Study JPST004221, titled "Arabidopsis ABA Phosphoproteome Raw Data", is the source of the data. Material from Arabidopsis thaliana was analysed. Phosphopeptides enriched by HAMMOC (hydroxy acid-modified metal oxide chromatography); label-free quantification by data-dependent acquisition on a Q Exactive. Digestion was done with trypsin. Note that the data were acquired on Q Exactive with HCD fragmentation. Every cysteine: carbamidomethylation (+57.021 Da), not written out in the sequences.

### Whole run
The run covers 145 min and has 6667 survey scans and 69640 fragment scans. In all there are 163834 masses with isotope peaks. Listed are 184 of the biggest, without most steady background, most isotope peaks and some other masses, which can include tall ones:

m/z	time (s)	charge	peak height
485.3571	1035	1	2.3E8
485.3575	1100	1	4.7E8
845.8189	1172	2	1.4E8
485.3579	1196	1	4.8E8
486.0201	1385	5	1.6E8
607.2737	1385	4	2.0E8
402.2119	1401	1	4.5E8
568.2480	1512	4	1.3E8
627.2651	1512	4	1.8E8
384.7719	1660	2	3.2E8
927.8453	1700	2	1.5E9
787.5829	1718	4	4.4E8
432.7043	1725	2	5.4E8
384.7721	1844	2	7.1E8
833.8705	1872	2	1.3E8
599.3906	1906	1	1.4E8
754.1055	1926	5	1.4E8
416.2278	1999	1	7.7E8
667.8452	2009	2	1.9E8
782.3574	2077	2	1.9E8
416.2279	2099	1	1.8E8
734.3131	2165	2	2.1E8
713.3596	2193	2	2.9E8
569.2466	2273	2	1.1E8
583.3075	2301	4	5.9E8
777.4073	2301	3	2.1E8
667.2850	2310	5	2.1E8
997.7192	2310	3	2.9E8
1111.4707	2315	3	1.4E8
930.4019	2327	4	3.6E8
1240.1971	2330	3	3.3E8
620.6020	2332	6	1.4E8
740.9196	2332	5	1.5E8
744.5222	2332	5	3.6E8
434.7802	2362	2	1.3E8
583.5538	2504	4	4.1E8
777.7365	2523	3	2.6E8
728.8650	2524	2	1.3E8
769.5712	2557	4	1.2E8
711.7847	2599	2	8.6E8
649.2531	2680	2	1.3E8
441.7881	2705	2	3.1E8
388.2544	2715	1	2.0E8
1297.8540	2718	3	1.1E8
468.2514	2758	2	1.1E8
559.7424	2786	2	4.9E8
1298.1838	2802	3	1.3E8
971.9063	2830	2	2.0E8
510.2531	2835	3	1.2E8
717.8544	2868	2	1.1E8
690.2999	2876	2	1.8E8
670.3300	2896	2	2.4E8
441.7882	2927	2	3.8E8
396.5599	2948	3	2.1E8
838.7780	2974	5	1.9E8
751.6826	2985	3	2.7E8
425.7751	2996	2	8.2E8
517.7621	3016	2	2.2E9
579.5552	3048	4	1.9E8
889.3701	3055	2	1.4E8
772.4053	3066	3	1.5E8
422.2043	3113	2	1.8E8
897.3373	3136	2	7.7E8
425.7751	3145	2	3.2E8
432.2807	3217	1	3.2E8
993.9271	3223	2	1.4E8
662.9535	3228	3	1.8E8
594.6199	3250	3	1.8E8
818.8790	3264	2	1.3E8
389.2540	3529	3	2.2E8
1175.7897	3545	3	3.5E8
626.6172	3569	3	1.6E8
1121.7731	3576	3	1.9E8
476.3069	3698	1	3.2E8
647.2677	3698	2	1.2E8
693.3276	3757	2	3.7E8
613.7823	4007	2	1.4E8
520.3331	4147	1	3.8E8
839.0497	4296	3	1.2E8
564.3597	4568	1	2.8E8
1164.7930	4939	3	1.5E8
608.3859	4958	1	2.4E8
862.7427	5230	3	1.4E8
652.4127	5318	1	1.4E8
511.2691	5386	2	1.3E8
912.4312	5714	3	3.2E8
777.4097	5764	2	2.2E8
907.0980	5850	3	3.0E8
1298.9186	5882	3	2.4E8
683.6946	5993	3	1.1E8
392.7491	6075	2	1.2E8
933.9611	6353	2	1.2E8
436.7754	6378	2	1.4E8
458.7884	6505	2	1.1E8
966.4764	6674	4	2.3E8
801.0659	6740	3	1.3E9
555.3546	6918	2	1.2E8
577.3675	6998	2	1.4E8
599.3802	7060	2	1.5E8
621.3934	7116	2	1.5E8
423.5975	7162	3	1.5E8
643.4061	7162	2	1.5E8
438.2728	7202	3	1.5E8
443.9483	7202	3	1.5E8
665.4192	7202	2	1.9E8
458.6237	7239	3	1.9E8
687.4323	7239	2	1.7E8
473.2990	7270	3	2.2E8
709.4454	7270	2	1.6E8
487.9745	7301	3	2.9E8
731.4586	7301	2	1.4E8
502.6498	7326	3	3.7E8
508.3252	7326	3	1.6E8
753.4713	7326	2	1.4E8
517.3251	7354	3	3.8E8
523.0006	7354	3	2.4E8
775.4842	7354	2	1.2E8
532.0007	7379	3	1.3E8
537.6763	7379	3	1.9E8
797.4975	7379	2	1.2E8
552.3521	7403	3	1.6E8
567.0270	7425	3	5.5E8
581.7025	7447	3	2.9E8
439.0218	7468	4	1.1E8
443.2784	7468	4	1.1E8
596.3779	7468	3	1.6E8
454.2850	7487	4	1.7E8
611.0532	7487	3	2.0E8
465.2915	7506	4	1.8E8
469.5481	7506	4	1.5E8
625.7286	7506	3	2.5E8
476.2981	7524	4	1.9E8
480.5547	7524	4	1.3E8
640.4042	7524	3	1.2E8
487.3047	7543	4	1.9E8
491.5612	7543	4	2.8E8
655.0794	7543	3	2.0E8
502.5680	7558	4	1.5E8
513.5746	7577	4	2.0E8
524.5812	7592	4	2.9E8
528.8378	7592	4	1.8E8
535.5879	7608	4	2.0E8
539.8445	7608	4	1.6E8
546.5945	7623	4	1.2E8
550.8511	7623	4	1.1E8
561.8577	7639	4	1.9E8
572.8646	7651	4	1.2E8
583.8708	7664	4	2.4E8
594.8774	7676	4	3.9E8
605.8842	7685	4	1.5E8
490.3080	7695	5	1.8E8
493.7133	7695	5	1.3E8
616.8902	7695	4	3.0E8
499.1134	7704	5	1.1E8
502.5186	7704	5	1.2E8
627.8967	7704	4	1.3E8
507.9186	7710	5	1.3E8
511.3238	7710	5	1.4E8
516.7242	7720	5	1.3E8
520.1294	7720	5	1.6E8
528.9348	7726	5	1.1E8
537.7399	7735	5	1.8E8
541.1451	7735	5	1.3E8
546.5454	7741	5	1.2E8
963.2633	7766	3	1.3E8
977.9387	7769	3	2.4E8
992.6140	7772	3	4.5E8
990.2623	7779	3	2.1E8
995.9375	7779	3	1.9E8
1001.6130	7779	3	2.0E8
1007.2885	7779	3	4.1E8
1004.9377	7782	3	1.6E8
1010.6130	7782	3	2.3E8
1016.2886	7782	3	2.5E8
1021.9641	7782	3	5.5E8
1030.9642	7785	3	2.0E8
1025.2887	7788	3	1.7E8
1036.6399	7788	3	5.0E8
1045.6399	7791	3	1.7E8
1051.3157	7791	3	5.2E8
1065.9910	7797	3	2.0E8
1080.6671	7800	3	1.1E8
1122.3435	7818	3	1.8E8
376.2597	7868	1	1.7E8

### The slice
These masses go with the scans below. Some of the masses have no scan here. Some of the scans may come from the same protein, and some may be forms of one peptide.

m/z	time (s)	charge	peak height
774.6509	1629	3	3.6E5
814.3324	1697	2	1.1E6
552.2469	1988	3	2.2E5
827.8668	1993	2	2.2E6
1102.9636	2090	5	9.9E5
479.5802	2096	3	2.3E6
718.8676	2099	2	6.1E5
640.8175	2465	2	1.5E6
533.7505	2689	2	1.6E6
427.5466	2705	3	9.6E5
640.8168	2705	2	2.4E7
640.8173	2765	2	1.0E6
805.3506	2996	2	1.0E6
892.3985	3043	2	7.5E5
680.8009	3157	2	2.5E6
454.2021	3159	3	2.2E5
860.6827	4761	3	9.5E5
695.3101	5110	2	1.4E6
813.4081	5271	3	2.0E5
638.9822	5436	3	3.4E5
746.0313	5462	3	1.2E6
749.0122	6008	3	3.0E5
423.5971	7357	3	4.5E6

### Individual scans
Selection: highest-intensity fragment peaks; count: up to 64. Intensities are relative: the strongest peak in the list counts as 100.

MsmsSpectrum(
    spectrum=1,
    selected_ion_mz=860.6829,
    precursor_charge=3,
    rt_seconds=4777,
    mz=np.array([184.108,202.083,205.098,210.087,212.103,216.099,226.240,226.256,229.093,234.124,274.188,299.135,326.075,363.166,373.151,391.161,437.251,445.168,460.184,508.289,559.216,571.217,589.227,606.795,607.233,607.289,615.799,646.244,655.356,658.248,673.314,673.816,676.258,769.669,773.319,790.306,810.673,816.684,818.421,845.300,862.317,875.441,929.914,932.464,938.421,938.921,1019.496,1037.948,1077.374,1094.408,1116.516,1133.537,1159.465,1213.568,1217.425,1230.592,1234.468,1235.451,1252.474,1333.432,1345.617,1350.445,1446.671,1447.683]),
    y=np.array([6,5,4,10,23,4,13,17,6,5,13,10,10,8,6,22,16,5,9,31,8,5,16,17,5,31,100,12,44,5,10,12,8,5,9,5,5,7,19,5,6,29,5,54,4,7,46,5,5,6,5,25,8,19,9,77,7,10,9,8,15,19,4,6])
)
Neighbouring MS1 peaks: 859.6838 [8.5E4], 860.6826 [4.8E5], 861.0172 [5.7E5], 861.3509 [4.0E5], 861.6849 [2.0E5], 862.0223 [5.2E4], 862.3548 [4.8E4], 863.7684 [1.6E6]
Candidate: GTS[+79.9663]YSESNNNTDPNSGGYFAYVR, probability 50%; or GT[+79.9663]SYSESNNNTDPNSGGYFAYVR, probability 25%; or GTSYS[+79.9663]ESNNNTDPNSGGYFAYVR, probability 10%; or GTSYSES[+79.9663]NNNTDPNSGGYFAYVR, probability 5%
The doubt is over which residue is modified.
Peak assignments (top candidate): y2 +VR 274.188; y3 +Y 437.251; y4 +A 508.289; y5 +F 655.356; y6 +Y 818.421; y7 +G 875.441; y8 +G 932.464; y9 +S 1019.496; y10 +N 1133.537; y11 +P 1230.592; y11++ 615.799; y12 +D 1345.617; y12++ 673.314; y13 +T 1446.671; y17++ 938.421; b3 +GTS[+79.9663] 326.075; b12 1350.445; y10-NH3 1116.516; y11-NH3 1213.568; y11-H2O++ 606.795; y11-NH3++ 607.289; y19-NH3++ 1037.948; b4-H3PO4 391.161; b6-H3PO4 607.233; b12-H3PO4 1252.474; b12-NH3 1333.432; internal PN-CO 184.108; internal SN 202.083; internal PN 212.103; internal NT 216.099; internal NN 229.093; internal PNS 299.135; internal ESNN 445.168; y12++ M+1 673.816; y17++ M+1 938.921; y13 M+1 1447.683

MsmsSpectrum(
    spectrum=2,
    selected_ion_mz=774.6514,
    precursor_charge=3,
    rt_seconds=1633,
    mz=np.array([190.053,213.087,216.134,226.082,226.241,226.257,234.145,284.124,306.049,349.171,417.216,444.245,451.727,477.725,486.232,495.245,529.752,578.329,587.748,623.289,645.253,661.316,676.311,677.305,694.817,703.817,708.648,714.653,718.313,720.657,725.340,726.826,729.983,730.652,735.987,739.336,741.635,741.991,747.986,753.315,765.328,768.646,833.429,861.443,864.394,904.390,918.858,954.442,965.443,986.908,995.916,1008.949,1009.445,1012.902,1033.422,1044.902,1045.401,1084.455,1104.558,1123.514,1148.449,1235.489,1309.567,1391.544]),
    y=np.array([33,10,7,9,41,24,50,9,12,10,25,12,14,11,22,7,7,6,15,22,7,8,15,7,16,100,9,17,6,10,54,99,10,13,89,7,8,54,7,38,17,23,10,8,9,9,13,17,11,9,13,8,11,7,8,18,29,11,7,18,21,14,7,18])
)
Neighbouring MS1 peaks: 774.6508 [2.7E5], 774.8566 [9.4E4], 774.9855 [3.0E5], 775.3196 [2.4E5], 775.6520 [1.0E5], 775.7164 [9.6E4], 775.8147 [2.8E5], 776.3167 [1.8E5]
Candidate: [+42.0106]-M[+15.9949]QSVREDEDSSS[+79.9663]PIHHDSK, probability 95%
Peak assignments: y2 +SK 234.145; y3 +D 349.171; y4 +H 486.232; y5 +H 623.289; y7 +PI 833.429; y7++ 417.216; y10++ +SSS[+79.9663] 587.748; y11++ +D 645.253; b1 +[+42.0106]-M[+15.9949] 190.053; b7 904.390; b8 +E 1033.422; b9 +D 1148.449; b10 +S 1235.489; b15++ 918.858; b17++ +HD 1044.902; y2-H2O 216.134; y8-H3PO4++ 451.727; y9-H3PO4++ 495.245; y13-H3PO4++ 718.313; b9-CH4SO 1084.455; b12-H3PO4 1391.544; b17-H3PO4++ 995.916; p-H3PO4+++ 741.991; p-CH4SO+++ 753.315; p-H2O+++ 768.646; b17++ M+1 1045.401

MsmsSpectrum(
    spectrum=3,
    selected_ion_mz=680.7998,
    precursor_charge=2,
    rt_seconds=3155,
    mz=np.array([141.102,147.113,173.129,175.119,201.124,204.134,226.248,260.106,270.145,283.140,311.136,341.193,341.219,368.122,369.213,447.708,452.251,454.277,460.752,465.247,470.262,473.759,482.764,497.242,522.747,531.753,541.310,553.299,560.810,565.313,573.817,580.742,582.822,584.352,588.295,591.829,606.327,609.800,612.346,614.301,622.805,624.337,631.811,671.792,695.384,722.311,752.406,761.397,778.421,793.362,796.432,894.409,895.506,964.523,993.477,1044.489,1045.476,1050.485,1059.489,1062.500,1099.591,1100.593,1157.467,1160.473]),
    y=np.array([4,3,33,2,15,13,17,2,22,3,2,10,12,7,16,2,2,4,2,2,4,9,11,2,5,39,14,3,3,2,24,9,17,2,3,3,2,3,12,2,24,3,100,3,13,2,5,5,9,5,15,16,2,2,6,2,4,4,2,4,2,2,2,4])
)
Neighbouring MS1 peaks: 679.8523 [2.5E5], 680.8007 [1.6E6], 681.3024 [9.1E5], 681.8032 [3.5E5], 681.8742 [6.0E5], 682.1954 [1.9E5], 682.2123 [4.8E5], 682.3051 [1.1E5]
Candidate: SLS[+79.9663]VTT[+79.9663]ASLHGK, probability 99%
Peak assignments: y1 +K 147.113; y2 +G 204.134; y3 +H 341.193; y4 +L 454.277; y5 +S 541.310; y6 +A 612.346; y7 +T[+79.9663] 793.362; y8 +T 894.409; y8++ 447.708; y9 +V 993.477; y9++ 497.242; y10 +S[+79.9663] 1160.473; y10++ 580.742; b2 +SL 201.124; b3 +S[+79.9663] 368.122; b10 1157.467; y7-H3PO4 695.384; y8-H3PO4 796.432; y9-H3PO4 895.506; y10-H3PO4 1062.500; y10-H3PO4++ 531.753; y11-H3PO4++ 588.295; b3-H3PO4 270.145; b4-H3PO4 369.213; b5-H3PO4 470.262; b7-H3PO4 722.311; b10-H3PO4 1059.489; a2 173.129; p-H3PO4++ 631.811; p-H2O++ 671.792

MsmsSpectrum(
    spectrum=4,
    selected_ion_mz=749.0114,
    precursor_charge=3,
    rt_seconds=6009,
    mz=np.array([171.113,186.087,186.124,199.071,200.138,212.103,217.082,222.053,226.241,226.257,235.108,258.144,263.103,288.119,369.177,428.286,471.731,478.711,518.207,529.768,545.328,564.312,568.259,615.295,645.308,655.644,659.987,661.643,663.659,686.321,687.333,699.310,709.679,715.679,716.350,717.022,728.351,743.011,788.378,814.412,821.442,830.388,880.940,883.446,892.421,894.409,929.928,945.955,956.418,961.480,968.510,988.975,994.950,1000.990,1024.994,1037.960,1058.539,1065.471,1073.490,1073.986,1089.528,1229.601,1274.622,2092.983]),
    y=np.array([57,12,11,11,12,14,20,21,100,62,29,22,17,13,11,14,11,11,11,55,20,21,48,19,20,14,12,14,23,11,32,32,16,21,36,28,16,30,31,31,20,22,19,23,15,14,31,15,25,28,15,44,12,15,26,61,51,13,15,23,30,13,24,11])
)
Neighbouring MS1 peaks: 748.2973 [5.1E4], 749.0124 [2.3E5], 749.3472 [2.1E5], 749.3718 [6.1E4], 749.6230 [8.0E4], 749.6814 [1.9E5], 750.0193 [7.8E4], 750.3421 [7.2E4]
Candidate: VASEAETGKS[+79.9663]FPFANTFSFK, probability 75%; or VASEAET[+79.9663]GKSFPFANTFSFK, probability 20%
The doubt is over which residue is modified.
Peak assignments (top candidate): y7 814.412; y8 +F 961.480; y9 +P 1058.539; y9++ 529.768; y15++ 894.409; y16++ +A 929.928; y18++ +SE 1037.960; y19++ +A 1073.490; b2 +VA 171.113; b3 +S 258.144; y11-H3PO4 1274.622; y16-H3PO4++ 880.940; y18-H3PO4++ 988.975; b4-H2O 369.177; b10-H3PO4++ 471.731; b11-H3PO4 1089.528; b19-H3PO4++ 1000.990; p-H3PO4+++ 716.350; p-H2O+++ 743.011; internal ASE 288.119; y19++ M+1 1073.986

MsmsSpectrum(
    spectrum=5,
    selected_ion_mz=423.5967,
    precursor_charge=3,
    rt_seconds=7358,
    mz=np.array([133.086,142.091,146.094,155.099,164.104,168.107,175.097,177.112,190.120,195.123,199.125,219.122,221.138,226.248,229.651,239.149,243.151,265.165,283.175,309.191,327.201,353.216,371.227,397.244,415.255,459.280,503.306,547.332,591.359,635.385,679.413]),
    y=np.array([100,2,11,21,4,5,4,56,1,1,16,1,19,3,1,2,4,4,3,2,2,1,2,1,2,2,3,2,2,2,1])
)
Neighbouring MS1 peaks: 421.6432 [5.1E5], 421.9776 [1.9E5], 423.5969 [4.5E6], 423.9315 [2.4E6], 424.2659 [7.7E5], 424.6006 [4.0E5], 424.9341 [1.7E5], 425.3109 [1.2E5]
Candidate: unidentified

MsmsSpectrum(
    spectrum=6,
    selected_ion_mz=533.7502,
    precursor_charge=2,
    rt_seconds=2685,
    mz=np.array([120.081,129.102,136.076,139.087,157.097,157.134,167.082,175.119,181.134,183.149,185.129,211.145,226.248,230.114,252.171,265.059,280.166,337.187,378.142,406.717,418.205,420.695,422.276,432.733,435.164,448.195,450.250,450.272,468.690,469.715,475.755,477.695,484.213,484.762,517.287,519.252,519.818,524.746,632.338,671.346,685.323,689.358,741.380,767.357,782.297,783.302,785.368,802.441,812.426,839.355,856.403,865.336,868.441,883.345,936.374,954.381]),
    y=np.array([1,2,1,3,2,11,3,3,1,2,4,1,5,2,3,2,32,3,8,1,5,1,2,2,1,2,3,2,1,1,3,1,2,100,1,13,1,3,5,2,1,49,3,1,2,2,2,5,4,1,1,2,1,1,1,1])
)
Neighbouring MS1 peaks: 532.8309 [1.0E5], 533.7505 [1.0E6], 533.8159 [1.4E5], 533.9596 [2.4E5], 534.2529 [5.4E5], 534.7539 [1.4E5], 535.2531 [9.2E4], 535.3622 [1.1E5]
Candidate: S[+79.9663]PLGLTGGER, probability 99%
Peak assignments: y1 +R 175.119; y4 +GGE 418.205; y5 +T 519.252; y6 +L 632.338; y7 +G 689.358; y8 +L 802.441; y9++ +P 450.250; b2 +S[+79.9663]P 265.059; b3 +L 378.142; b4 +G 435.164; y7-H2O 671.346; b2-H3PO4 167.082; b3-H3PO4 280.166; b4-H3PO4 337.187; b5-H3PO4 450.272; p-H3PO4++ 484.762; p-H2O++ 524.746; internal PL-CO 183.149; internal PL 211.145

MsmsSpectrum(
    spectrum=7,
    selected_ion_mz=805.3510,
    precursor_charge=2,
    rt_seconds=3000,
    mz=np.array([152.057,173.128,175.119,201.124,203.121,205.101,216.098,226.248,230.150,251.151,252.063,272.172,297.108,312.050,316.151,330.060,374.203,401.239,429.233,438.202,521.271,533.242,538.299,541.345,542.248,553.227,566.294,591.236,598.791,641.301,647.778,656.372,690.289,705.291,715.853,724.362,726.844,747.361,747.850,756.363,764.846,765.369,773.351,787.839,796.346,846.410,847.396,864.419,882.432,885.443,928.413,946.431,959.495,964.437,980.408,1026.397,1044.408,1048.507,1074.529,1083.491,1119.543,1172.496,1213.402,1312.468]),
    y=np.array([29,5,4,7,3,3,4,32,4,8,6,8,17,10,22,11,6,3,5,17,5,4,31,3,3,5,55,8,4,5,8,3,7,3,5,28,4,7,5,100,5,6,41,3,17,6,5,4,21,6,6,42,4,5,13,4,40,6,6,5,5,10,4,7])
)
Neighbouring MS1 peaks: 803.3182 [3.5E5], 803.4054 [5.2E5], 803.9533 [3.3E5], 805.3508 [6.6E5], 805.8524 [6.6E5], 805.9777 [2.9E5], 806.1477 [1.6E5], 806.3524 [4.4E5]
Candidate: SLDLHPGGS[+79.9663]IDGSM[+15.9949]K, probability 99%
Peak assignments: y4 438.202; y5 +D 553.227; y10 1044.408; y11++ +H 591.236; y12++ +L 647.778; y13++ +D 705.291; b2 +SL 201.124; b3 +D 316.151; b4 +L 429.233; b5 +H 566.294; b11 1172.496; y2-CH4SO 230.150; y4-CH4SO 374.203; y10-H3PO4 946.431; y10-CH4SO 980.408; y10-H2O 1026.397; y11-H3PO4 1083.491; y11-H3PO4++ 542.248; y12-H3PO4++ 598.791; b9-H3PO4 846.410; b10-H3PO4 959.495; b11-H3PO4 1074.529; a2 173.128; a4 401.239; a5 538.299; p-H3PO4++ 756.363; p-CH4SO++ 773.351; p-H2O++ 796.346; internal LH 251.151

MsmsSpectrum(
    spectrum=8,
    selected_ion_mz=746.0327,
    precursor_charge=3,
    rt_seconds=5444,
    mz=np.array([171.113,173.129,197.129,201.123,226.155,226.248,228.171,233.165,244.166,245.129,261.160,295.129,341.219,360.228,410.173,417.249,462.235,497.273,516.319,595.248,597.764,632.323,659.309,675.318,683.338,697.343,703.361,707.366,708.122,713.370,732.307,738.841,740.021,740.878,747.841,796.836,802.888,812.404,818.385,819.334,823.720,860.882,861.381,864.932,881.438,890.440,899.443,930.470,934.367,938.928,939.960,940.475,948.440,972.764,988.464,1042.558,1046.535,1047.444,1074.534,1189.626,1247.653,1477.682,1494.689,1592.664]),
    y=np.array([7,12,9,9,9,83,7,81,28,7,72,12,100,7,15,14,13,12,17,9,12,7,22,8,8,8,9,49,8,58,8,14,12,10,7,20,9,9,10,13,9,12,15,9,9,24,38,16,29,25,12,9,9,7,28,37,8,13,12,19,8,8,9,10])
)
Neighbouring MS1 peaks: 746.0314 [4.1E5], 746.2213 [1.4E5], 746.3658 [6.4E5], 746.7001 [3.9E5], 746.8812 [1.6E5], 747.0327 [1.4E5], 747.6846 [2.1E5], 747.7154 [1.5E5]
Candidate: FLVGVKPADDFLDSHSS[+79.9663]PPK, probability 85%; or FLVGVKPADDFLDSHS[+79.9663]SPPK, probability 5%
The doubt is over which residue is modified.
Peak assignments (top candidate): y2 +PK 244.166; y3 +P 341.219; y3++ 171.113; y5 +SS[+79.9663] 595.248; y6 +H 732.307; y7 +S 819.334; y7++ 410.173; y8 +D 934.367; y9 +L 1047.444; y10++ +F 597.764; y14 1592.664; y14++ 796.836; y15++ +K 860.882; y17++ +GV 938.928; y18++ +V 988.464; y18+++ 659.309; b2 +FL 261.160; b3 +V 360.228; b4 +G 417.249; b5 +V 516.319; b10 1042.558; b11 +F 1189.626; b16++ 864.932; b17++ +S[+79.9663] 948.440; y2-H2O 226.155; y5-H3PO4 497.273; y14-H3PO4 1494.689; y14-H3PO4++ 747.841; b17-H3PO4++ 899.443; a2 233.165; p-H3PO4+++ 713.370; p-H2O+++ 740.021; internal VK 228.171; y15++ M+1 861.381

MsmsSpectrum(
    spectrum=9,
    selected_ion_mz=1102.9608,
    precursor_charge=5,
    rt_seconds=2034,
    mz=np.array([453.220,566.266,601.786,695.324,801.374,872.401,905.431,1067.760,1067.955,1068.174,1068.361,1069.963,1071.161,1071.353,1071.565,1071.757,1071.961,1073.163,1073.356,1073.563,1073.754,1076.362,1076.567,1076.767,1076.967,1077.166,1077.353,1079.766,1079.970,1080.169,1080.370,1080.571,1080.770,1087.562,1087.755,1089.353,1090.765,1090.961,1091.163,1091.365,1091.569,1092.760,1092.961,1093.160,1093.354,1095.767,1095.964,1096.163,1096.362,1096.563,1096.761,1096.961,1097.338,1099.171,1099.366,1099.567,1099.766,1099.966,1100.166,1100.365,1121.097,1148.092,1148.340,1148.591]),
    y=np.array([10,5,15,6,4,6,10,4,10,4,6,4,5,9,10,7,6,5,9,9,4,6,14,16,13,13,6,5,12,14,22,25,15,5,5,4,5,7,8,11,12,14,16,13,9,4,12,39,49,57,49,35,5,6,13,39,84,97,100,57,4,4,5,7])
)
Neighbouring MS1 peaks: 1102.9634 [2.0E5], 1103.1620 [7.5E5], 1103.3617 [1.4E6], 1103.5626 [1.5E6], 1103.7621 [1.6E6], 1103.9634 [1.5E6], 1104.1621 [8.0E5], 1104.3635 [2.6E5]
Candidate: not identified

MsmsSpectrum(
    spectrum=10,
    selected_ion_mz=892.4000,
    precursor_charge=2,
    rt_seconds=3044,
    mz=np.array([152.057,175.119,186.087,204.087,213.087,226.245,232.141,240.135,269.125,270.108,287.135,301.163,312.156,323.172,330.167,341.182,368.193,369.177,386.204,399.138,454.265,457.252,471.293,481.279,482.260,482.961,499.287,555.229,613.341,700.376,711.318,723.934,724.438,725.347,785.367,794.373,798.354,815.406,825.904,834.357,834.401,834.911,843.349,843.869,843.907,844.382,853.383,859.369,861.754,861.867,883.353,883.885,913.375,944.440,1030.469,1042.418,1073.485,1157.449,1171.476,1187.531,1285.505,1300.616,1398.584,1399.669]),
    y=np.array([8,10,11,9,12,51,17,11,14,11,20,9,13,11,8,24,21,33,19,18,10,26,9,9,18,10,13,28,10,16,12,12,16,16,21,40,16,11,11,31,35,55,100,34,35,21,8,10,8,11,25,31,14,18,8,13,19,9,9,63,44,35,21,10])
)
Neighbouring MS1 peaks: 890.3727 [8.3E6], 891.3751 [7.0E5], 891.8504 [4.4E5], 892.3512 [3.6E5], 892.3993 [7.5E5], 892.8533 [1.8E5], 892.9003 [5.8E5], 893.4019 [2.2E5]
Candidate: QGTVINEEDSGVGVS[+79.9663]GR, probability 99%
Peak assignments: y1 +R 175.119; y2 +G 232.141; y3 +S[+79.9663] 399.138; y5 +GV 555.229; y7 +GV 711.318; y8 +S 798.354; y9 +D 913.375; y10 +E 1042.418; y12 +NE 1285.505; y13 +I 1398.584; b2 +QG 186.087; b3 +T 287.135; b4 +V 386.204; b5 +I 499.287; b10 1073.485; y3-H3PO4 301.163; y5-H3PO4 457.252; y8-H3PO4 700.376; y9-H3PO4 815.406; y10-H3PO4 944.440; y12-H3PO4 1187.531; y13-H3PO4 1300.616; y14-H3PO4 1399.669; b3-H2O 269.125; b3-NH3 270.108; b4-H2O 368.193; b4-NH3 369.177; b5-H2O 481.279; b5-NH3 482.260; b7-NH3 725.347; a5 471.293; p-NH3++ 883.885

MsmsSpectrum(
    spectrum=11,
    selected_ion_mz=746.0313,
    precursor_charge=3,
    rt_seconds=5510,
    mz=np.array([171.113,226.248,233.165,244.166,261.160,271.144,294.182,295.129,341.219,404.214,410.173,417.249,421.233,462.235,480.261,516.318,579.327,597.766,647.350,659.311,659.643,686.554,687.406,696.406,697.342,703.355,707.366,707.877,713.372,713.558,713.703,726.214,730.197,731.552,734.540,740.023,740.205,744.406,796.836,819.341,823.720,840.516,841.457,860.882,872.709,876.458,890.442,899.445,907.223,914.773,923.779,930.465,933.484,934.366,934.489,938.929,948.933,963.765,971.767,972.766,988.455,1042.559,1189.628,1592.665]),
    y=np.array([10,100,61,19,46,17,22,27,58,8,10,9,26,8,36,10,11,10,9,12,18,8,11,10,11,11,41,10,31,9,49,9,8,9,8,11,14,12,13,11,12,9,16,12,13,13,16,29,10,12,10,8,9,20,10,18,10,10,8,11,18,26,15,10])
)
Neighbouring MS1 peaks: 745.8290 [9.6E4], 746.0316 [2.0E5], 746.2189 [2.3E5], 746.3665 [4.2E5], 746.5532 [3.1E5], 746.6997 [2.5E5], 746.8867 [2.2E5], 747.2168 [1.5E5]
The same precursor as scan 8. The peaks in common include scan 8's y8, y10++, y14, y14++, y15++, y17++, y18++ and y18+++.
Candidate: FLVGVKPADDFLDSHSS[+79.9663]PPK, probability 60%; or FLVGVKPADDFLDS[+79.9663]HSSPPK, probability 20%; or FLVGVKPADDFLDSHS[+79.9663]SPPK, probability 20%
The doubt is over which residue is modified.
Peak assignments (top candidate): y2 +PK 244.166; y3 +P 341.219; y3++ 171.113; y7 819.341; y7++ 410.173; y8 +D 934.366; y10++ +FL 597.766; y14 1592.665; y14++ 796.836; y15++ +K 860.882; y17++ +GV 938.929; y18++ +V 988.455; y18+++ 659.311; b2 +FL 261.160; b4 +VG 417.249; b5 +V 516.318; b10 1042.559; b11 +F 1189.628; b17-H3PO4++ 899.445; a2 233.165; p-H3PO4+++ 713.372; p-H2O+++ 740.023; y18+++ M+1 659.643; p-H3PO4+++ M+1 713.703

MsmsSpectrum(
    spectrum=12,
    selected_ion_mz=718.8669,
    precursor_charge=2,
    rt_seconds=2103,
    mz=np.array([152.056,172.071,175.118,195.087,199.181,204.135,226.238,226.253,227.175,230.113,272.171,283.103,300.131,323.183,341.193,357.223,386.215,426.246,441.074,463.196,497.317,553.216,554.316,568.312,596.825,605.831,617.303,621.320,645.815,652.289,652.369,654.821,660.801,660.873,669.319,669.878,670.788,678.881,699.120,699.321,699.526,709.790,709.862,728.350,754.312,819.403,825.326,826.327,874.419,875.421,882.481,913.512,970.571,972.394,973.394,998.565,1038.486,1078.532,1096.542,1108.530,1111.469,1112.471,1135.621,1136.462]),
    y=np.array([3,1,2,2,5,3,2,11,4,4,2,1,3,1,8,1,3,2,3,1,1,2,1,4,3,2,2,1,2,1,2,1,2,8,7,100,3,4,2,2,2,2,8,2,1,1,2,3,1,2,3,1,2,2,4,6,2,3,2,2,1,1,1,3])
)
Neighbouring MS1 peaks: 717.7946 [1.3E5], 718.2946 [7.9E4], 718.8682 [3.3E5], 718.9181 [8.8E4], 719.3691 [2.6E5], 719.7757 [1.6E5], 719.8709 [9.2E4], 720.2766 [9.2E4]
Candidate: RSLS[+79.9663]VTTASLHGK, probability 85%
Peak assignments: y2 +GK 204.135; y3 +H 341.193; y9 913.512; b3 +RSL 357.223; b10 1096.542; b11++ +H 617.303; b12++ +G 645.815; y3-H2O 323.183; b4-H3PO4 426.246; b10-H3PO4 998.565; b10-H2O 1078.532; b11-H3PO4 1135.621; b11-H3PO4++ 568.312; b12-H3PO4++ 596.825; p-H3PO4++ 669.878; p-H2O++ 709.862; internal HG 195.087

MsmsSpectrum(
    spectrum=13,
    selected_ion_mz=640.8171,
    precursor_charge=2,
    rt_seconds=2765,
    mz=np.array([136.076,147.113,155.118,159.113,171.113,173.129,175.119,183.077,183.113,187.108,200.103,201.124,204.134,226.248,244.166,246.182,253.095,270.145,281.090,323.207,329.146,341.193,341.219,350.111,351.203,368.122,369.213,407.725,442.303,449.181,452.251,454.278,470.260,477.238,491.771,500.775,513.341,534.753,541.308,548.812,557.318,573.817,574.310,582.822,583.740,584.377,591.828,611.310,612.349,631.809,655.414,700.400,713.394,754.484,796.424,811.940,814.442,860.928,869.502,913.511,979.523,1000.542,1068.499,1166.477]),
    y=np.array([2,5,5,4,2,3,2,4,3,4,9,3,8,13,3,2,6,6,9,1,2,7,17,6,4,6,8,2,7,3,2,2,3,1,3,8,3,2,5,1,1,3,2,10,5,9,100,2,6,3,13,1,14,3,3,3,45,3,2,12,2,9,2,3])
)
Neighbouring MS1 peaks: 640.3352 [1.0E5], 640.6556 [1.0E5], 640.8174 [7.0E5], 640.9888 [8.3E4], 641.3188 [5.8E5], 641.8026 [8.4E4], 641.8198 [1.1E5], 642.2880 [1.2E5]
Compared with scan 3, this peptide measures about 79.97 Da lighter. Recurring here: scan 3's b3, y1, y2, y3, y4, y5 and y6. Shifted by that mass, divided by the ion's charge: that scan's y7 to 713.394, y8 to 814.442, y8++ to 407.725, y9 to 913.511.
Candidate: S[+79.9663]LSVTTASLHGK, probability 99%
Peak assignments: y1 +K 147.113; y2 +G 204.134; y3 +H 341.193; y4 +L 454.278; y5 +S 541.308; y6 +A 612.349; y7 +T 713.394; y8 +T 814.442; y8++ 407.725; y9 +V 913.511; y10 +S 1000.542; y10++ 500.775; y11++ +L 557.318; b2 +S[+79.9663]L 281.090; b3 +S 368.122; y2-NH3 187.108; y10-H2O++ 491.771; b2-H3PO4 183.113; b3-H3PO4 270.145; b3-H2O 350.111; b4-H3PO4 369.213; b4-H2O 449.181; b5-H3PO4 470.260; b10-H3PO4 979.523; a2 253.095; p-H3PO4++ 591.828; p-H2O++ 631.809; internal LS-CO 173.129; internal LS 201.124

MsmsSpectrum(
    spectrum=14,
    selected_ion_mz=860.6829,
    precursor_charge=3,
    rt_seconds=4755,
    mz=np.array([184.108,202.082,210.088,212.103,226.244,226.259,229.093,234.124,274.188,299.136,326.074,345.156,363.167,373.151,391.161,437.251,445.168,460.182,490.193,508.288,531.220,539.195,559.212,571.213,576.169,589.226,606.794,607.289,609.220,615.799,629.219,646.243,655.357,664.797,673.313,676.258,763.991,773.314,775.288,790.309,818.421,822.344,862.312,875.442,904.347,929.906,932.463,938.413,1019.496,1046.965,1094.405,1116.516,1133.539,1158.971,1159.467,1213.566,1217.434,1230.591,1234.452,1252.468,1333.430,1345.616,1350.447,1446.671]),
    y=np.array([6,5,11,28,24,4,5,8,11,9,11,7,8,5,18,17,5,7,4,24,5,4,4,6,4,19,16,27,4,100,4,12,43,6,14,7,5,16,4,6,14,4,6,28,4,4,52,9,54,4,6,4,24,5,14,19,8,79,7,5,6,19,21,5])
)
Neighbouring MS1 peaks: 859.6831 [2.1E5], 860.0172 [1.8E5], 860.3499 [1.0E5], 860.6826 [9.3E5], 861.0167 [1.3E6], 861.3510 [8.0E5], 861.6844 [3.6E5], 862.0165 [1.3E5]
Candidate: GTS[+79.9663]YSESNNNTDPNSGGYFAYVR, probability 60%; or GT[+79.9663]SYSESNNNTDPNSGGYFAYVR, probability 30%; or GTSYS[+79.9663]ESNNNTDPNSGGYFAYVR, probability 5%
The doubt is over which residue is modified.
Peak assignments (top candidate): y2 +VR 274.188; y3 +Y 437.251; y4 +A 508.288; y5 +F 655.357; y6 +Y 818.421; y7 +G 875.442; y8 +G 932.463; y9 +S 1019.496; y10 +N 1133.539; y11 +P 1230.591; y11++ 615.799; y12 +D 1345.616; y12++ 673.313; y13 +T 1446.671; y17++ 938.413; b3 +GTS[+79.9663] 326.074; b5 +YS 576.169; b12 1350.447; y10-NH3 1116.516; y11-NH3 1213.566; y11-H2O++ 606.794; y11-NH3++ 607.289; y12-NH3++ 664.797; y17-NH3++ 929.906; b4-H3PO4 391.161; b12-H3PO4 1252.468; b12-NH3 1333.430; internal PN-CO 184.108; internal SN 202.082; internal PN 212.103; internal NN 229.093; internal PNS 299.136; internal ESNN 445.168

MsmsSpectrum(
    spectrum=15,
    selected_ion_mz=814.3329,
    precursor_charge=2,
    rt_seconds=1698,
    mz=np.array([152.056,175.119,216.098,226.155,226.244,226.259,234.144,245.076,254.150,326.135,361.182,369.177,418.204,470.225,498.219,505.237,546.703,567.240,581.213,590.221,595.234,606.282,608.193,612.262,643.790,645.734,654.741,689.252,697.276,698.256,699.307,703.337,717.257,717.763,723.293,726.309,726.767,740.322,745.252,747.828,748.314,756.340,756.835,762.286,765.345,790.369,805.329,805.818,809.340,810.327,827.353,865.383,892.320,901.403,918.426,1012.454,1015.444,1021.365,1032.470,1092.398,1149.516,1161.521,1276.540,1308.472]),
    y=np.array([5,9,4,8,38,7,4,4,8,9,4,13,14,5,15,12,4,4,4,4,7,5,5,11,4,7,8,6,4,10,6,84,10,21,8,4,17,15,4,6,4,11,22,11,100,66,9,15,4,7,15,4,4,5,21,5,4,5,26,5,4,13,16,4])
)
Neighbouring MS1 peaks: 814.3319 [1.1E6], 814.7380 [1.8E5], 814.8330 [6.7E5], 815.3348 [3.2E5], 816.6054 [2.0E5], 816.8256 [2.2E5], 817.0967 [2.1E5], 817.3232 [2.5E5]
Candidate: AS[+79.9663]LDENQSPTSGGER, probability 99%
Peak assignments: y1 +R 175.119; y3 +GE 361.182; y4 +G 418.204; y5 +S 505.237; y6 +T 606.282; y7 +P 703.337; y8 +S 790.369; y9 +Q 918.426; y10 +N 1032.470; y11 +E 1161.521; y12 +D 1276.540; y9-NH3 901.403; y10-NH3 1015.444; b3-H3PO4 254.150; b4-H3PO4 369.177; b5-H3PO4 498.219; b6-H3PO4 612.262; b7-H3PO4 740.322; b8-H3PO4 827.353; p-H3PO4++ 765.345; p-H2O++ 805.329; p-NH3++ 805.818; internal QS 216.098; internal DE 245.076

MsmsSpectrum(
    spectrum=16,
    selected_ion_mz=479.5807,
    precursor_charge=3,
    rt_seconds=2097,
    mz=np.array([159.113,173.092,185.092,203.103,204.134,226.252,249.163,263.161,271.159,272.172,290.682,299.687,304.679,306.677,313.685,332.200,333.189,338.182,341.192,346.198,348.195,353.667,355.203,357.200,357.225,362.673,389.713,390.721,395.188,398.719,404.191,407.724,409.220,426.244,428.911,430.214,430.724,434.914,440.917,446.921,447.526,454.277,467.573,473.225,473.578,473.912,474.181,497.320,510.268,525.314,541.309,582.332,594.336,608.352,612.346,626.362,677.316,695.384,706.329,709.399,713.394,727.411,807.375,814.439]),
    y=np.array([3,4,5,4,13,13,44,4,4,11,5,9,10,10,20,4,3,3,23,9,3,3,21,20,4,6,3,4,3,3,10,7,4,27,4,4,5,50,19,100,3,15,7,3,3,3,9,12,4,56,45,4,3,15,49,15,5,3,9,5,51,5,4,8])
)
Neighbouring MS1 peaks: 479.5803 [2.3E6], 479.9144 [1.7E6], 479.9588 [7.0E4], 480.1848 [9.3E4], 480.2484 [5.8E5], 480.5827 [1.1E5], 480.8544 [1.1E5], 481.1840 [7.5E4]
The same neutral mass as scan 12, in a different charge state and at about the same time. Shared peaks include that scan's b3, y2 and y3.
Candidate: RSLS[+79.9663]VTTASLHGK, probability 98%
Peak assignments: y2 +GK 204.134; y3 +H 341.192; y4 +L 454.277; y5 +S 541.309; y5++ 271.159; y6 +A 612.346; y6++ 306.677; y7 +T 713.394; y7++ 357.200; y8 +T 814.439; y8++ 407.724; b3 +RSL 357.225; b6++ +S[+79.9663]VT 362.673; y6-H2O 594.336; y7-H2O 695.384; y7-H2O++ 348.195; y8-H2O++ 398.719; b4-H3PO4 426.244; b5-H3PO4 525.314; b5-H3PO4++ 263.161; b6-H3PO4 626.362; b6-H2O 706.329; b6-H3PO4++ 313.685; b6-H2O++ 353.667; b7-H3PO4 727.411; b7-H2O 807.375; b7-H2O++ 404.191; p-H3PO4+++ 446.921; p-H2O+++ 473.578; internal TA 173.092; internal TT-H2O 185.092; internal TT 203.103; internal SLH 338.182; internal ASLH 409.220; p-H2O+++ M+1 473.912

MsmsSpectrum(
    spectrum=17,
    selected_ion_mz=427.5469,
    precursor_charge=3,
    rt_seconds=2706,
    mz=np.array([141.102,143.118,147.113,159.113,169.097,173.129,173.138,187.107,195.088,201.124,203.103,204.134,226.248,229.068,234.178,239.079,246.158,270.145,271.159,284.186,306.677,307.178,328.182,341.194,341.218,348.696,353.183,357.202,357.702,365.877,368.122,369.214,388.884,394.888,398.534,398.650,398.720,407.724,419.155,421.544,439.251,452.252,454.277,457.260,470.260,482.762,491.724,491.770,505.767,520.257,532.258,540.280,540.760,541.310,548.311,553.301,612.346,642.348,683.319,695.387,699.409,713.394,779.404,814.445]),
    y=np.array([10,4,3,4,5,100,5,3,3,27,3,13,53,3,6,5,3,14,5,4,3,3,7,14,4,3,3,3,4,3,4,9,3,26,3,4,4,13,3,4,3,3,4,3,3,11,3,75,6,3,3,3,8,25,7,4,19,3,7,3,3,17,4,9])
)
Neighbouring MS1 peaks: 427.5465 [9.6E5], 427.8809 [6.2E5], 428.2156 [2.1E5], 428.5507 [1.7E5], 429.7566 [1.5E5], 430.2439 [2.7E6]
The same neutral mass as scan 13, in a different charge state. A modification may sit on another residue here, which would move the fragments between the two sites. The peaks in common include that scan's y2, y3, y4, y5, y6, y7, y8 and y8++.
Candidate: SLS[+79.9663]VTTASLHGK, probability 99%
Peak assignments: y1 +K 147.113; y2 +G 204.134; y3 +H 341.194; y4 +L 454.277; y5 +S 541.310; y5++ 271.159; y6 +A 612.346; y6++ 306.677; y7 +T 713.394; y7++ 357.202; y8 +T 814.445; y8++ 407.724; y9++ +V 457.260; y10++ +S[+79.9663] 540.760; y11+++ +L 398.534; b2 +SL 201.124; b3 +S[+79.9663] 368.122; y2-NH3 187.107; y7-H2O 695.387; y8-H2O++ 398.720; y10-H3PO4++ 491.770; y11-H3PO4++ 548.311; b3-H3PO4 270.145; b4-H3PO4 369.214; b5-H3PO4 470.260; b7-H3PO4 642.348; a2 173.129; p-H3PO4+++ 394.888; p-H2O+++ 421.544; internal HG 195.088; internal TT 203.103

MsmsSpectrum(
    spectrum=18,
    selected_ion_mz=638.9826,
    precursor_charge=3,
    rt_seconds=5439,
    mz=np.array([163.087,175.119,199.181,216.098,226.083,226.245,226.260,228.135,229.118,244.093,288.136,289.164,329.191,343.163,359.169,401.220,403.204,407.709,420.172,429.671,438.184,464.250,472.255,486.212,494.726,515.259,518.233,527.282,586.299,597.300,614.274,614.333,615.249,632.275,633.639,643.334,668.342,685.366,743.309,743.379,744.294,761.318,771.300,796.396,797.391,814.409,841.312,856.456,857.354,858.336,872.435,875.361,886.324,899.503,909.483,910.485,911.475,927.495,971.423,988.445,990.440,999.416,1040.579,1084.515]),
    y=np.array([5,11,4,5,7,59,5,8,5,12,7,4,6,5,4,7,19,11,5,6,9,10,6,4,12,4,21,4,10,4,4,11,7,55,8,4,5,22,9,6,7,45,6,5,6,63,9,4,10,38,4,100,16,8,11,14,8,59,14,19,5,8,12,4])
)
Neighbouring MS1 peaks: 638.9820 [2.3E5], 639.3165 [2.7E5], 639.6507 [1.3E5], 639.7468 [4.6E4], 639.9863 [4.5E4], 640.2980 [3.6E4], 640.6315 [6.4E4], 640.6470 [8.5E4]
Candidate: APW[+3.9949]LNVEIINENDNNR, probability 85%
Peak assignments: y1 +R 175.119; y2 +N 289.164; y3 +N 403.204; y4 +D 518.233; y5 +N 632.275; y6 +E 761.318; y7 +N 875.361; y7++ 438.184; y8 +I 988.445; y8++ 494.726; b3 +APW[+3.9949] 359.169; b4 +L 472.255; b5 +N 586.299; b6 +V 685.366; b7 +E 814.409; b8 +I 927.495; b9 +I 1040.579; y5-NH3 615.249; y6-H2O 743.309; y6-NH3 744.294; y7-H2O 857.354; y7-NH3 858.336; y7-NH3++ 429.671; y8-NH3 971.423; y8-NH3++ 486.212; b6-NH3 668.342; b7-H2O 796.396; b7-NH3 797.391; b8-H2O 909.483; a8 899.503; internal NE-CO 216.098; internal NE-H2O 226.083; internal LN 228.135; internal VE 229.118; internal NE 244.093; internal PW[+3.9949] 288.136; internal NVE 343.163; internal PW[+3.9949]L 401.220; internal PW[+3.9949]LN 515.259; internal PW[+3.9949]LNV 614.333

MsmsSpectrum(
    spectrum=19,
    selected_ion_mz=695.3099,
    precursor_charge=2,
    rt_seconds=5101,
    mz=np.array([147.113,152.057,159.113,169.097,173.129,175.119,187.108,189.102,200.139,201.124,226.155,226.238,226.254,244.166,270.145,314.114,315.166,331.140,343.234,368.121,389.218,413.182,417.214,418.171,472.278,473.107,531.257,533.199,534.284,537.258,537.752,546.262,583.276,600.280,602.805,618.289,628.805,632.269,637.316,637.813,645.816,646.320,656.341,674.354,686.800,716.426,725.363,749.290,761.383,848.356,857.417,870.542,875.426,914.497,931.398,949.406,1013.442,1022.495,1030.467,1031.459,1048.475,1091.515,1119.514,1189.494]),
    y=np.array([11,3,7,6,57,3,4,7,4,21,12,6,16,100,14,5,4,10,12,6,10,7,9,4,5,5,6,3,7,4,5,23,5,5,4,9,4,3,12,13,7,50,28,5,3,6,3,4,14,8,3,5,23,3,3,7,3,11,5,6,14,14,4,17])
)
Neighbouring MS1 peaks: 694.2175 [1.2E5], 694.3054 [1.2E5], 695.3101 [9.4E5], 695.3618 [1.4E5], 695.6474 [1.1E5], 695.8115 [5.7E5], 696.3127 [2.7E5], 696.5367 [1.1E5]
Candidate: LSDCS[+79.9663]GSLFVPK, probability 45%; or LSDCSGS[+79.9663]LFVPK, probability 20%
The doubt is over which residue is modified.
Peak assignments (top candidate): y1 +K 147.113; y2 +P 244.166; y3 +V 343.234; y10 1189.494; b2 +LS 201.124; y2-H2O 226.155; y10-H3PO4 1091.515; y10-H3PO4++ 546.262; b9-H3PO4 949.406; b10-H3PO4 1048.475; a2 173.129; p-H3PO4++ 646.320; p-NH3++ 686.800

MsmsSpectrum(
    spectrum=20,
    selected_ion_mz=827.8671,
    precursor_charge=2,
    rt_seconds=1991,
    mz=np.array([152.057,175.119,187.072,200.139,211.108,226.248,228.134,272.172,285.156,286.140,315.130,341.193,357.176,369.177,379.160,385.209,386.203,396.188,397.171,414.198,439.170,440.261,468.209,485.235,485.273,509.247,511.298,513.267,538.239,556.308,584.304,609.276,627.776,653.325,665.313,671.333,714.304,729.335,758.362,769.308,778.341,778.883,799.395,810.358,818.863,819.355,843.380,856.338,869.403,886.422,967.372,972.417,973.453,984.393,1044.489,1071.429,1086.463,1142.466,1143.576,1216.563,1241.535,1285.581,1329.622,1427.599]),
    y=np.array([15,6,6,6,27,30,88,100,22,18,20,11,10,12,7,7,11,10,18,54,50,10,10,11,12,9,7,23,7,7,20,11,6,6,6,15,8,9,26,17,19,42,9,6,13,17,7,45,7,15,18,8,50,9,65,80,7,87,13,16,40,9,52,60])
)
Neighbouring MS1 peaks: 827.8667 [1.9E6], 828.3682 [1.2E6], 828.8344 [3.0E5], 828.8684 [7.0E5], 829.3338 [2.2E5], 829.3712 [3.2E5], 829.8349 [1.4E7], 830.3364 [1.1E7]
Candidate: VQGEVASQSCAVS[+79.9663]PR, probability 99%
Peak assignments: y1 +R 175.119; y2 +P 272.172; y3 +S[+79.9663] 439.170; y4 +V 538.239; y5 +A 609.276; y6 +C 769.308; y7 +S 856.338; y8 +Q 984.393; y9 +S 1071.429; y10 +A 1142.466; y11 +V 1241.535; y13 +GE 1427.599; y13++ 714.304; b2 +VQ 228.134; b3 +G 285.156; b4 +E 414.198; b5 +V 513.267; b6 +A 584.304; b7 +S 671.333; b8 +Q 799.395; b9 +S 886.422; b12 +CAV 1216.563; y3-H3PO4 341.193; y4-H3PO4 440.261; y5-H3PO4 511.298; y7-H3PO4 758.362; y8-NH3 967.372; y9-H3PO4 973.453; y10-H3PO4 1044.489; y13-H3PO4 1329.622; y13-H3PO4++ 665.313; b2-NH3 211.108; b4-H2O 396.188; b4-NH3 397.171; b7-H2O 653.325; b9-NH3 869.403; b13-H3PO4 1285.581; a2 200.139; a4 386.203; a5 485.273; a6 556.308; p-H3PO4++ 778.883; p-H2O++ 818.863; p-NH3++ 819.355; internal GE 187.072; internal GEV 286.140; internal QGE 315.130; internal GEVA 357.176

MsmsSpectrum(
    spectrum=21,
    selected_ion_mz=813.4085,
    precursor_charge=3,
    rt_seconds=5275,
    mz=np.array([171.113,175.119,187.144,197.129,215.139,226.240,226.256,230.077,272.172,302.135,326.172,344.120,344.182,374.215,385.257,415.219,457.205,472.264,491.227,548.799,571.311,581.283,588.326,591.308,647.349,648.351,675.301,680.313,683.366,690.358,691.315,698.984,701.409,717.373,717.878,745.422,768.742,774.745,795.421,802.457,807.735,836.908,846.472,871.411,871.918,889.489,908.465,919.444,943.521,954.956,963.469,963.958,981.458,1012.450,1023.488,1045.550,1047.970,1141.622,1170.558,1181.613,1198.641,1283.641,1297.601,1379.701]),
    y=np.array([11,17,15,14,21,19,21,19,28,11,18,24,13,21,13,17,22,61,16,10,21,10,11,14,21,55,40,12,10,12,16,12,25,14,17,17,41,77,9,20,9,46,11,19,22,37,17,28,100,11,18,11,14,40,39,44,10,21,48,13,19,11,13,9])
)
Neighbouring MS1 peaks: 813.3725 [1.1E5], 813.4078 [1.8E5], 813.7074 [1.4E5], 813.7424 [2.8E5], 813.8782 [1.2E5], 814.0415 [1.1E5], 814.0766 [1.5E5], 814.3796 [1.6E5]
Candidate: RVNFALTSSS[+79.9663]PGPTPTSSSVLPR, probability 60%; or RVNFALTSS[+79.9663]SPGPTPTSSSVLPR, probability 35%
The doubt is over which residue is modified.
Peak assignments (top candidate): y1 +R 175.119; y2 +P 272.172; y3 +L 385.257; y7 745.422; y8 +T 846.472; y9 +P 943.521; y9++ 472.264; y11 +PT 1141.622; y11++ 571.311; y12 +G 1198.641; y13++ +P 648.351; b5 588.326; b6 +L 701.409; b7 +T 802.457; b8 +S 889.489; b12 1297.601; y12-NH3 1181.613; y12-NH3++ 591.308; b10-H3PO4 1045.550; p-NH3+++ 807.735
Probable co-eluting peptide: NDNLFDNFSSVAQR (2+, m/z 813.88): b2 230.077; b3 344.120; y3 374.215; b4 457.205; y6 647.349; y8 908.465; y9 1023.488; y10 1170.558; y11 1283.641

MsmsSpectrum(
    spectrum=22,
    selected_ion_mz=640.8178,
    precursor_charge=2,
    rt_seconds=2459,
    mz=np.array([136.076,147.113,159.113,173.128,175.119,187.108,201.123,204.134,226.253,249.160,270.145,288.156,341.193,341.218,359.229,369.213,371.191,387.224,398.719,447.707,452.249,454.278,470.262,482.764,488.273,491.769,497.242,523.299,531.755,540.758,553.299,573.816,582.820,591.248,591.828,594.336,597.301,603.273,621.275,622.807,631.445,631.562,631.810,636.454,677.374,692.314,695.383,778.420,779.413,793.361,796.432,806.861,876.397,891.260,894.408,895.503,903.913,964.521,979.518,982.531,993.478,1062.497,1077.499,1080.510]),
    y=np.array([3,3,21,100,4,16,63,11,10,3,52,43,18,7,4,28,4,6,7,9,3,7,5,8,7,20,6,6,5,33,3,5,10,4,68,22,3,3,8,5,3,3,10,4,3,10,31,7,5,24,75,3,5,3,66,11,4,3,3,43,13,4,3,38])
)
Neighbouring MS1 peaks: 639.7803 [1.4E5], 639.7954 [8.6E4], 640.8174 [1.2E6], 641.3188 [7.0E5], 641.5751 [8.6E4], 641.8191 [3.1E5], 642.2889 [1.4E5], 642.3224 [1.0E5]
Same precursor as scan 13, but 5 min earlier. A modification may sit on another residue here, which would move the fragments between the two sites. Recurring here: scan 13's y1, y2, y3 and y4.
Candidate: SLSVTTAS[+79.9663]LHGK, probability 99%
Peak assignments: y1 +K 147.113; y2 +G 204.134; y3 +H 341.193; y4 +L 454.278; y5 +S[+79.9663] 621.275; y6 +A 692.314; y7 +T 793.361; y8 +T 894.408; y8++ 447.707; y9 +V 993.478; y9++ 497.242; y10 +S 1080.510; y10++ 540.758; y11++ +L 597.301; b2 +SL 201.123; b3 +S 288.156; b4 +V 387.224; b5 +T 488.273; b10 1077.499; y2-NH3 187.108; y5-H3PO4 523.299; y6-H3PO4 594.336; y7-H3PO4 695.383; y8-H3PO4 796.432; y8-H2O 876.397; y8-H3PO4++ 398.719; y9-H3PO4 895.503; y10-H3PO4 982.531; y10-H2O 1062.497; y10-H3PO4++ 491.769; y10-H2O++ 531.755; b3-H2O 270.145; b4-H2O 369.213; b5-H2O 470.262; b10-H3PO4 979.518; a2 173.128; a4 359.229; p-H3PO4++ 591.828; p-H2O++ 631.810

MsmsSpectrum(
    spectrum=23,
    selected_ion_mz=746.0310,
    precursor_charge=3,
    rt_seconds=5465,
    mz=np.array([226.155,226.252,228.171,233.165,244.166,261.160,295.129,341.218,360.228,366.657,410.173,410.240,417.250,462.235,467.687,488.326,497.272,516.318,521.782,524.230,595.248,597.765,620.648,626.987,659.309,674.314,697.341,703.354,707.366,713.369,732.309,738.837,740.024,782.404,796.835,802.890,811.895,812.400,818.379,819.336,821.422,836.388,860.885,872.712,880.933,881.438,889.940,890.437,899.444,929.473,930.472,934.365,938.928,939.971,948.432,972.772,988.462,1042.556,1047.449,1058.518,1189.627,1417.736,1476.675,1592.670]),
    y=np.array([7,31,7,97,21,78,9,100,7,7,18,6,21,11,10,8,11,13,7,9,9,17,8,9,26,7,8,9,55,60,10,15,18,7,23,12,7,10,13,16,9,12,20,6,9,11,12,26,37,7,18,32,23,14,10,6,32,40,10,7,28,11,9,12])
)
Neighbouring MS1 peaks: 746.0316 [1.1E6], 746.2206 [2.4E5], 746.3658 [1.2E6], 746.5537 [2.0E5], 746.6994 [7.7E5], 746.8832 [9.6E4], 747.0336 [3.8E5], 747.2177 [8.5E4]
The same precursor as scan 8 and at about the same time. The peaks in common include that scan's y9, y10++, y14, y14++, y15++, y17++, y18++ and y18+++.
Candidate: FLVGVKPADDFLDSHSS[+79.9663]PPK, probability 95%
Peak assignments: y2 +PK 244.166; y3 +P 341.218; y5 +SS[+79.9663] 595.248; y6 +H 732.309; y6++ 366.657; y7 +S 819.336; y7++ 410.173; y8 +D 934.365; y8++ 467.687; y9 +L 1047.449; y9++ 524.230; y10++ +F 597.765; y14 1592.670; y14++ 796.835; y15++ +K 860.885; y17++ +GV 938.928; y18++ +V 988.462; y18+++ 659.309; b2 +FL 261.160; b3 +V 360.228; b4 +G 417.250; b5 +V 516.318; b10 1042.556; b10++ 521.782; b11 +F 1189.627; b13 +LD 1417.736; b15++ +SH 821.422; b17++ +SS[+79.9663] 948.432; y2-H2O 226.155; y4-H3PO4 410.240; y5-H3PO4 497.272; y8-H3PO4 836.388; y15-H3PO4++ 811.895; y17-H3PO4++ 889.940; b17-H3PO4++ 899.444; a2 233.165; a5 488.326; p-H3PO4+++ 713.369; p-H2O+++ 740.024; internal VK 228.171; y15-H3PO4++ M+1 812.400

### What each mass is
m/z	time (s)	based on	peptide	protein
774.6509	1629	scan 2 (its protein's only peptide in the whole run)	[+42.0106]-M[+15.9949]QSVREDEDSSS[+79.9663]PIHHDSK	MAK10 homologue (A0A5S9WXP3) (rests on one peptide)
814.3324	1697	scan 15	AS[+79.9663]LDENQSPTSGGER	hypothetical protein (A0A7G2EBX1)
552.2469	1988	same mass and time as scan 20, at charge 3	VQGEVASQSCAVS[+79.9663]PR	CIP41
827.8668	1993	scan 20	VQGEVASQSCAVS[+79.9663]PR	CIP41
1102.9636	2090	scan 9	unlabelled	-
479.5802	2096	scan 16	RSLS[+79.9663]VTTASLHGK	CBSCBSPB1
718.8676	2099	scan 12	RSLS[+79.9663]VTTASLHGK	CBSCBSPB1
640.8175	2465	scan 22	SLSVTTAS[+79.9663]LHGK	CBSCBSPB1
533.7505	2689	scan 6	S[+79.9663]PLGLTGGER	CBSCBSPB1
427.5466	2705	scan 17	SLS[+79.9663]VTTASLHGK	CBSCBSPB1
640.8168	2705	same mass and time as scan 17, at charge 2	SLS[+79.9663]VTTASLHGK	CBSCBSPB1
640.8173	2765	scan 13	S[+79.9663]LSVTTASLHGK	CBSCBSPB1
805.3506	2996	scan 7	SLDLHPGGS[+79.9663]IDGSM[+15.9949]K	CIP41
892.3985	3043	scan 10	QGTVINEEDSGVGVS[+79.9663]GR	PUX11
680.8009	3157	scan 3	SLS[+79.9663]VTT[+79.9663]ASLHGK	CBSCBSPB1
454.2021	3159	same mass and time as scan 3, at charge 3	SLS[+79.9663]VTT[+79.9663]ASLHGK	CBSCBSPB1
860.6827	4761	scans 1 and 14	GTS[+79.9663]YSESNNNTDPNSGGYFAYVR (site uncertain)	PUX11
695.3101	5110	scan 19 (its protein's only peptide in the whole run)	LSDCS[+79.9663]GSLFVPK (only a guess)	ITPK2, if the peptide is right (rests on one peptide)
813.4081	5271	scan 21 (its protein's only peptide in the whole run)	RVNFALTSSS[+79.9663]PGPTPTSSSVLPR (site uncertain)	RING-CH-type domain-containing protein (A0A5S9YGB5) (rests on one peptide)
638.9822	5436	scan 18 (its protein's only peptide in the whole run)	APW[+3.9949]LNVEIINENDNNR	AFB2 (rests on one peptide)
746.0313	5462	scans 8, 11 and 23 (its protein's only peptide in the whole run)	FLVGVKPADDFLDSHSS[+79.9663]PPK	SMG7 (rests on one peptide)
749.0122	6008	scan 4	VASEAETGKS[+79.9663]FPFANTFSFK (site uncertain)	CBSCBSPB1
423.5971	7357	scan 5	unlabelled	-

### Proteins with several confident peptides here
- Scans 1, 10 and 14: 2 peptides of Plant UBX domain-containing protein 11 (PUX11, Q9ZW74). These scans cover residues 266-282 and 402-424 of its 531 residues.
- Scans 3, 4, 6, 12, 13, 16, 17 and 22: 4 peptides of CBS domain-containing protein CBSCBSPB1 (CBSCBSPB1, Q9FMV3). These scans cover residues 9-21, 44-53 and 389-408 of its 543 residues.
- Scans 7 and 20: 2 peptides of COP1-interacting protein 4.1 (CIP41, F4JHQ0). These scans cover residues 176-190 and 935-949 of its 1133 residues.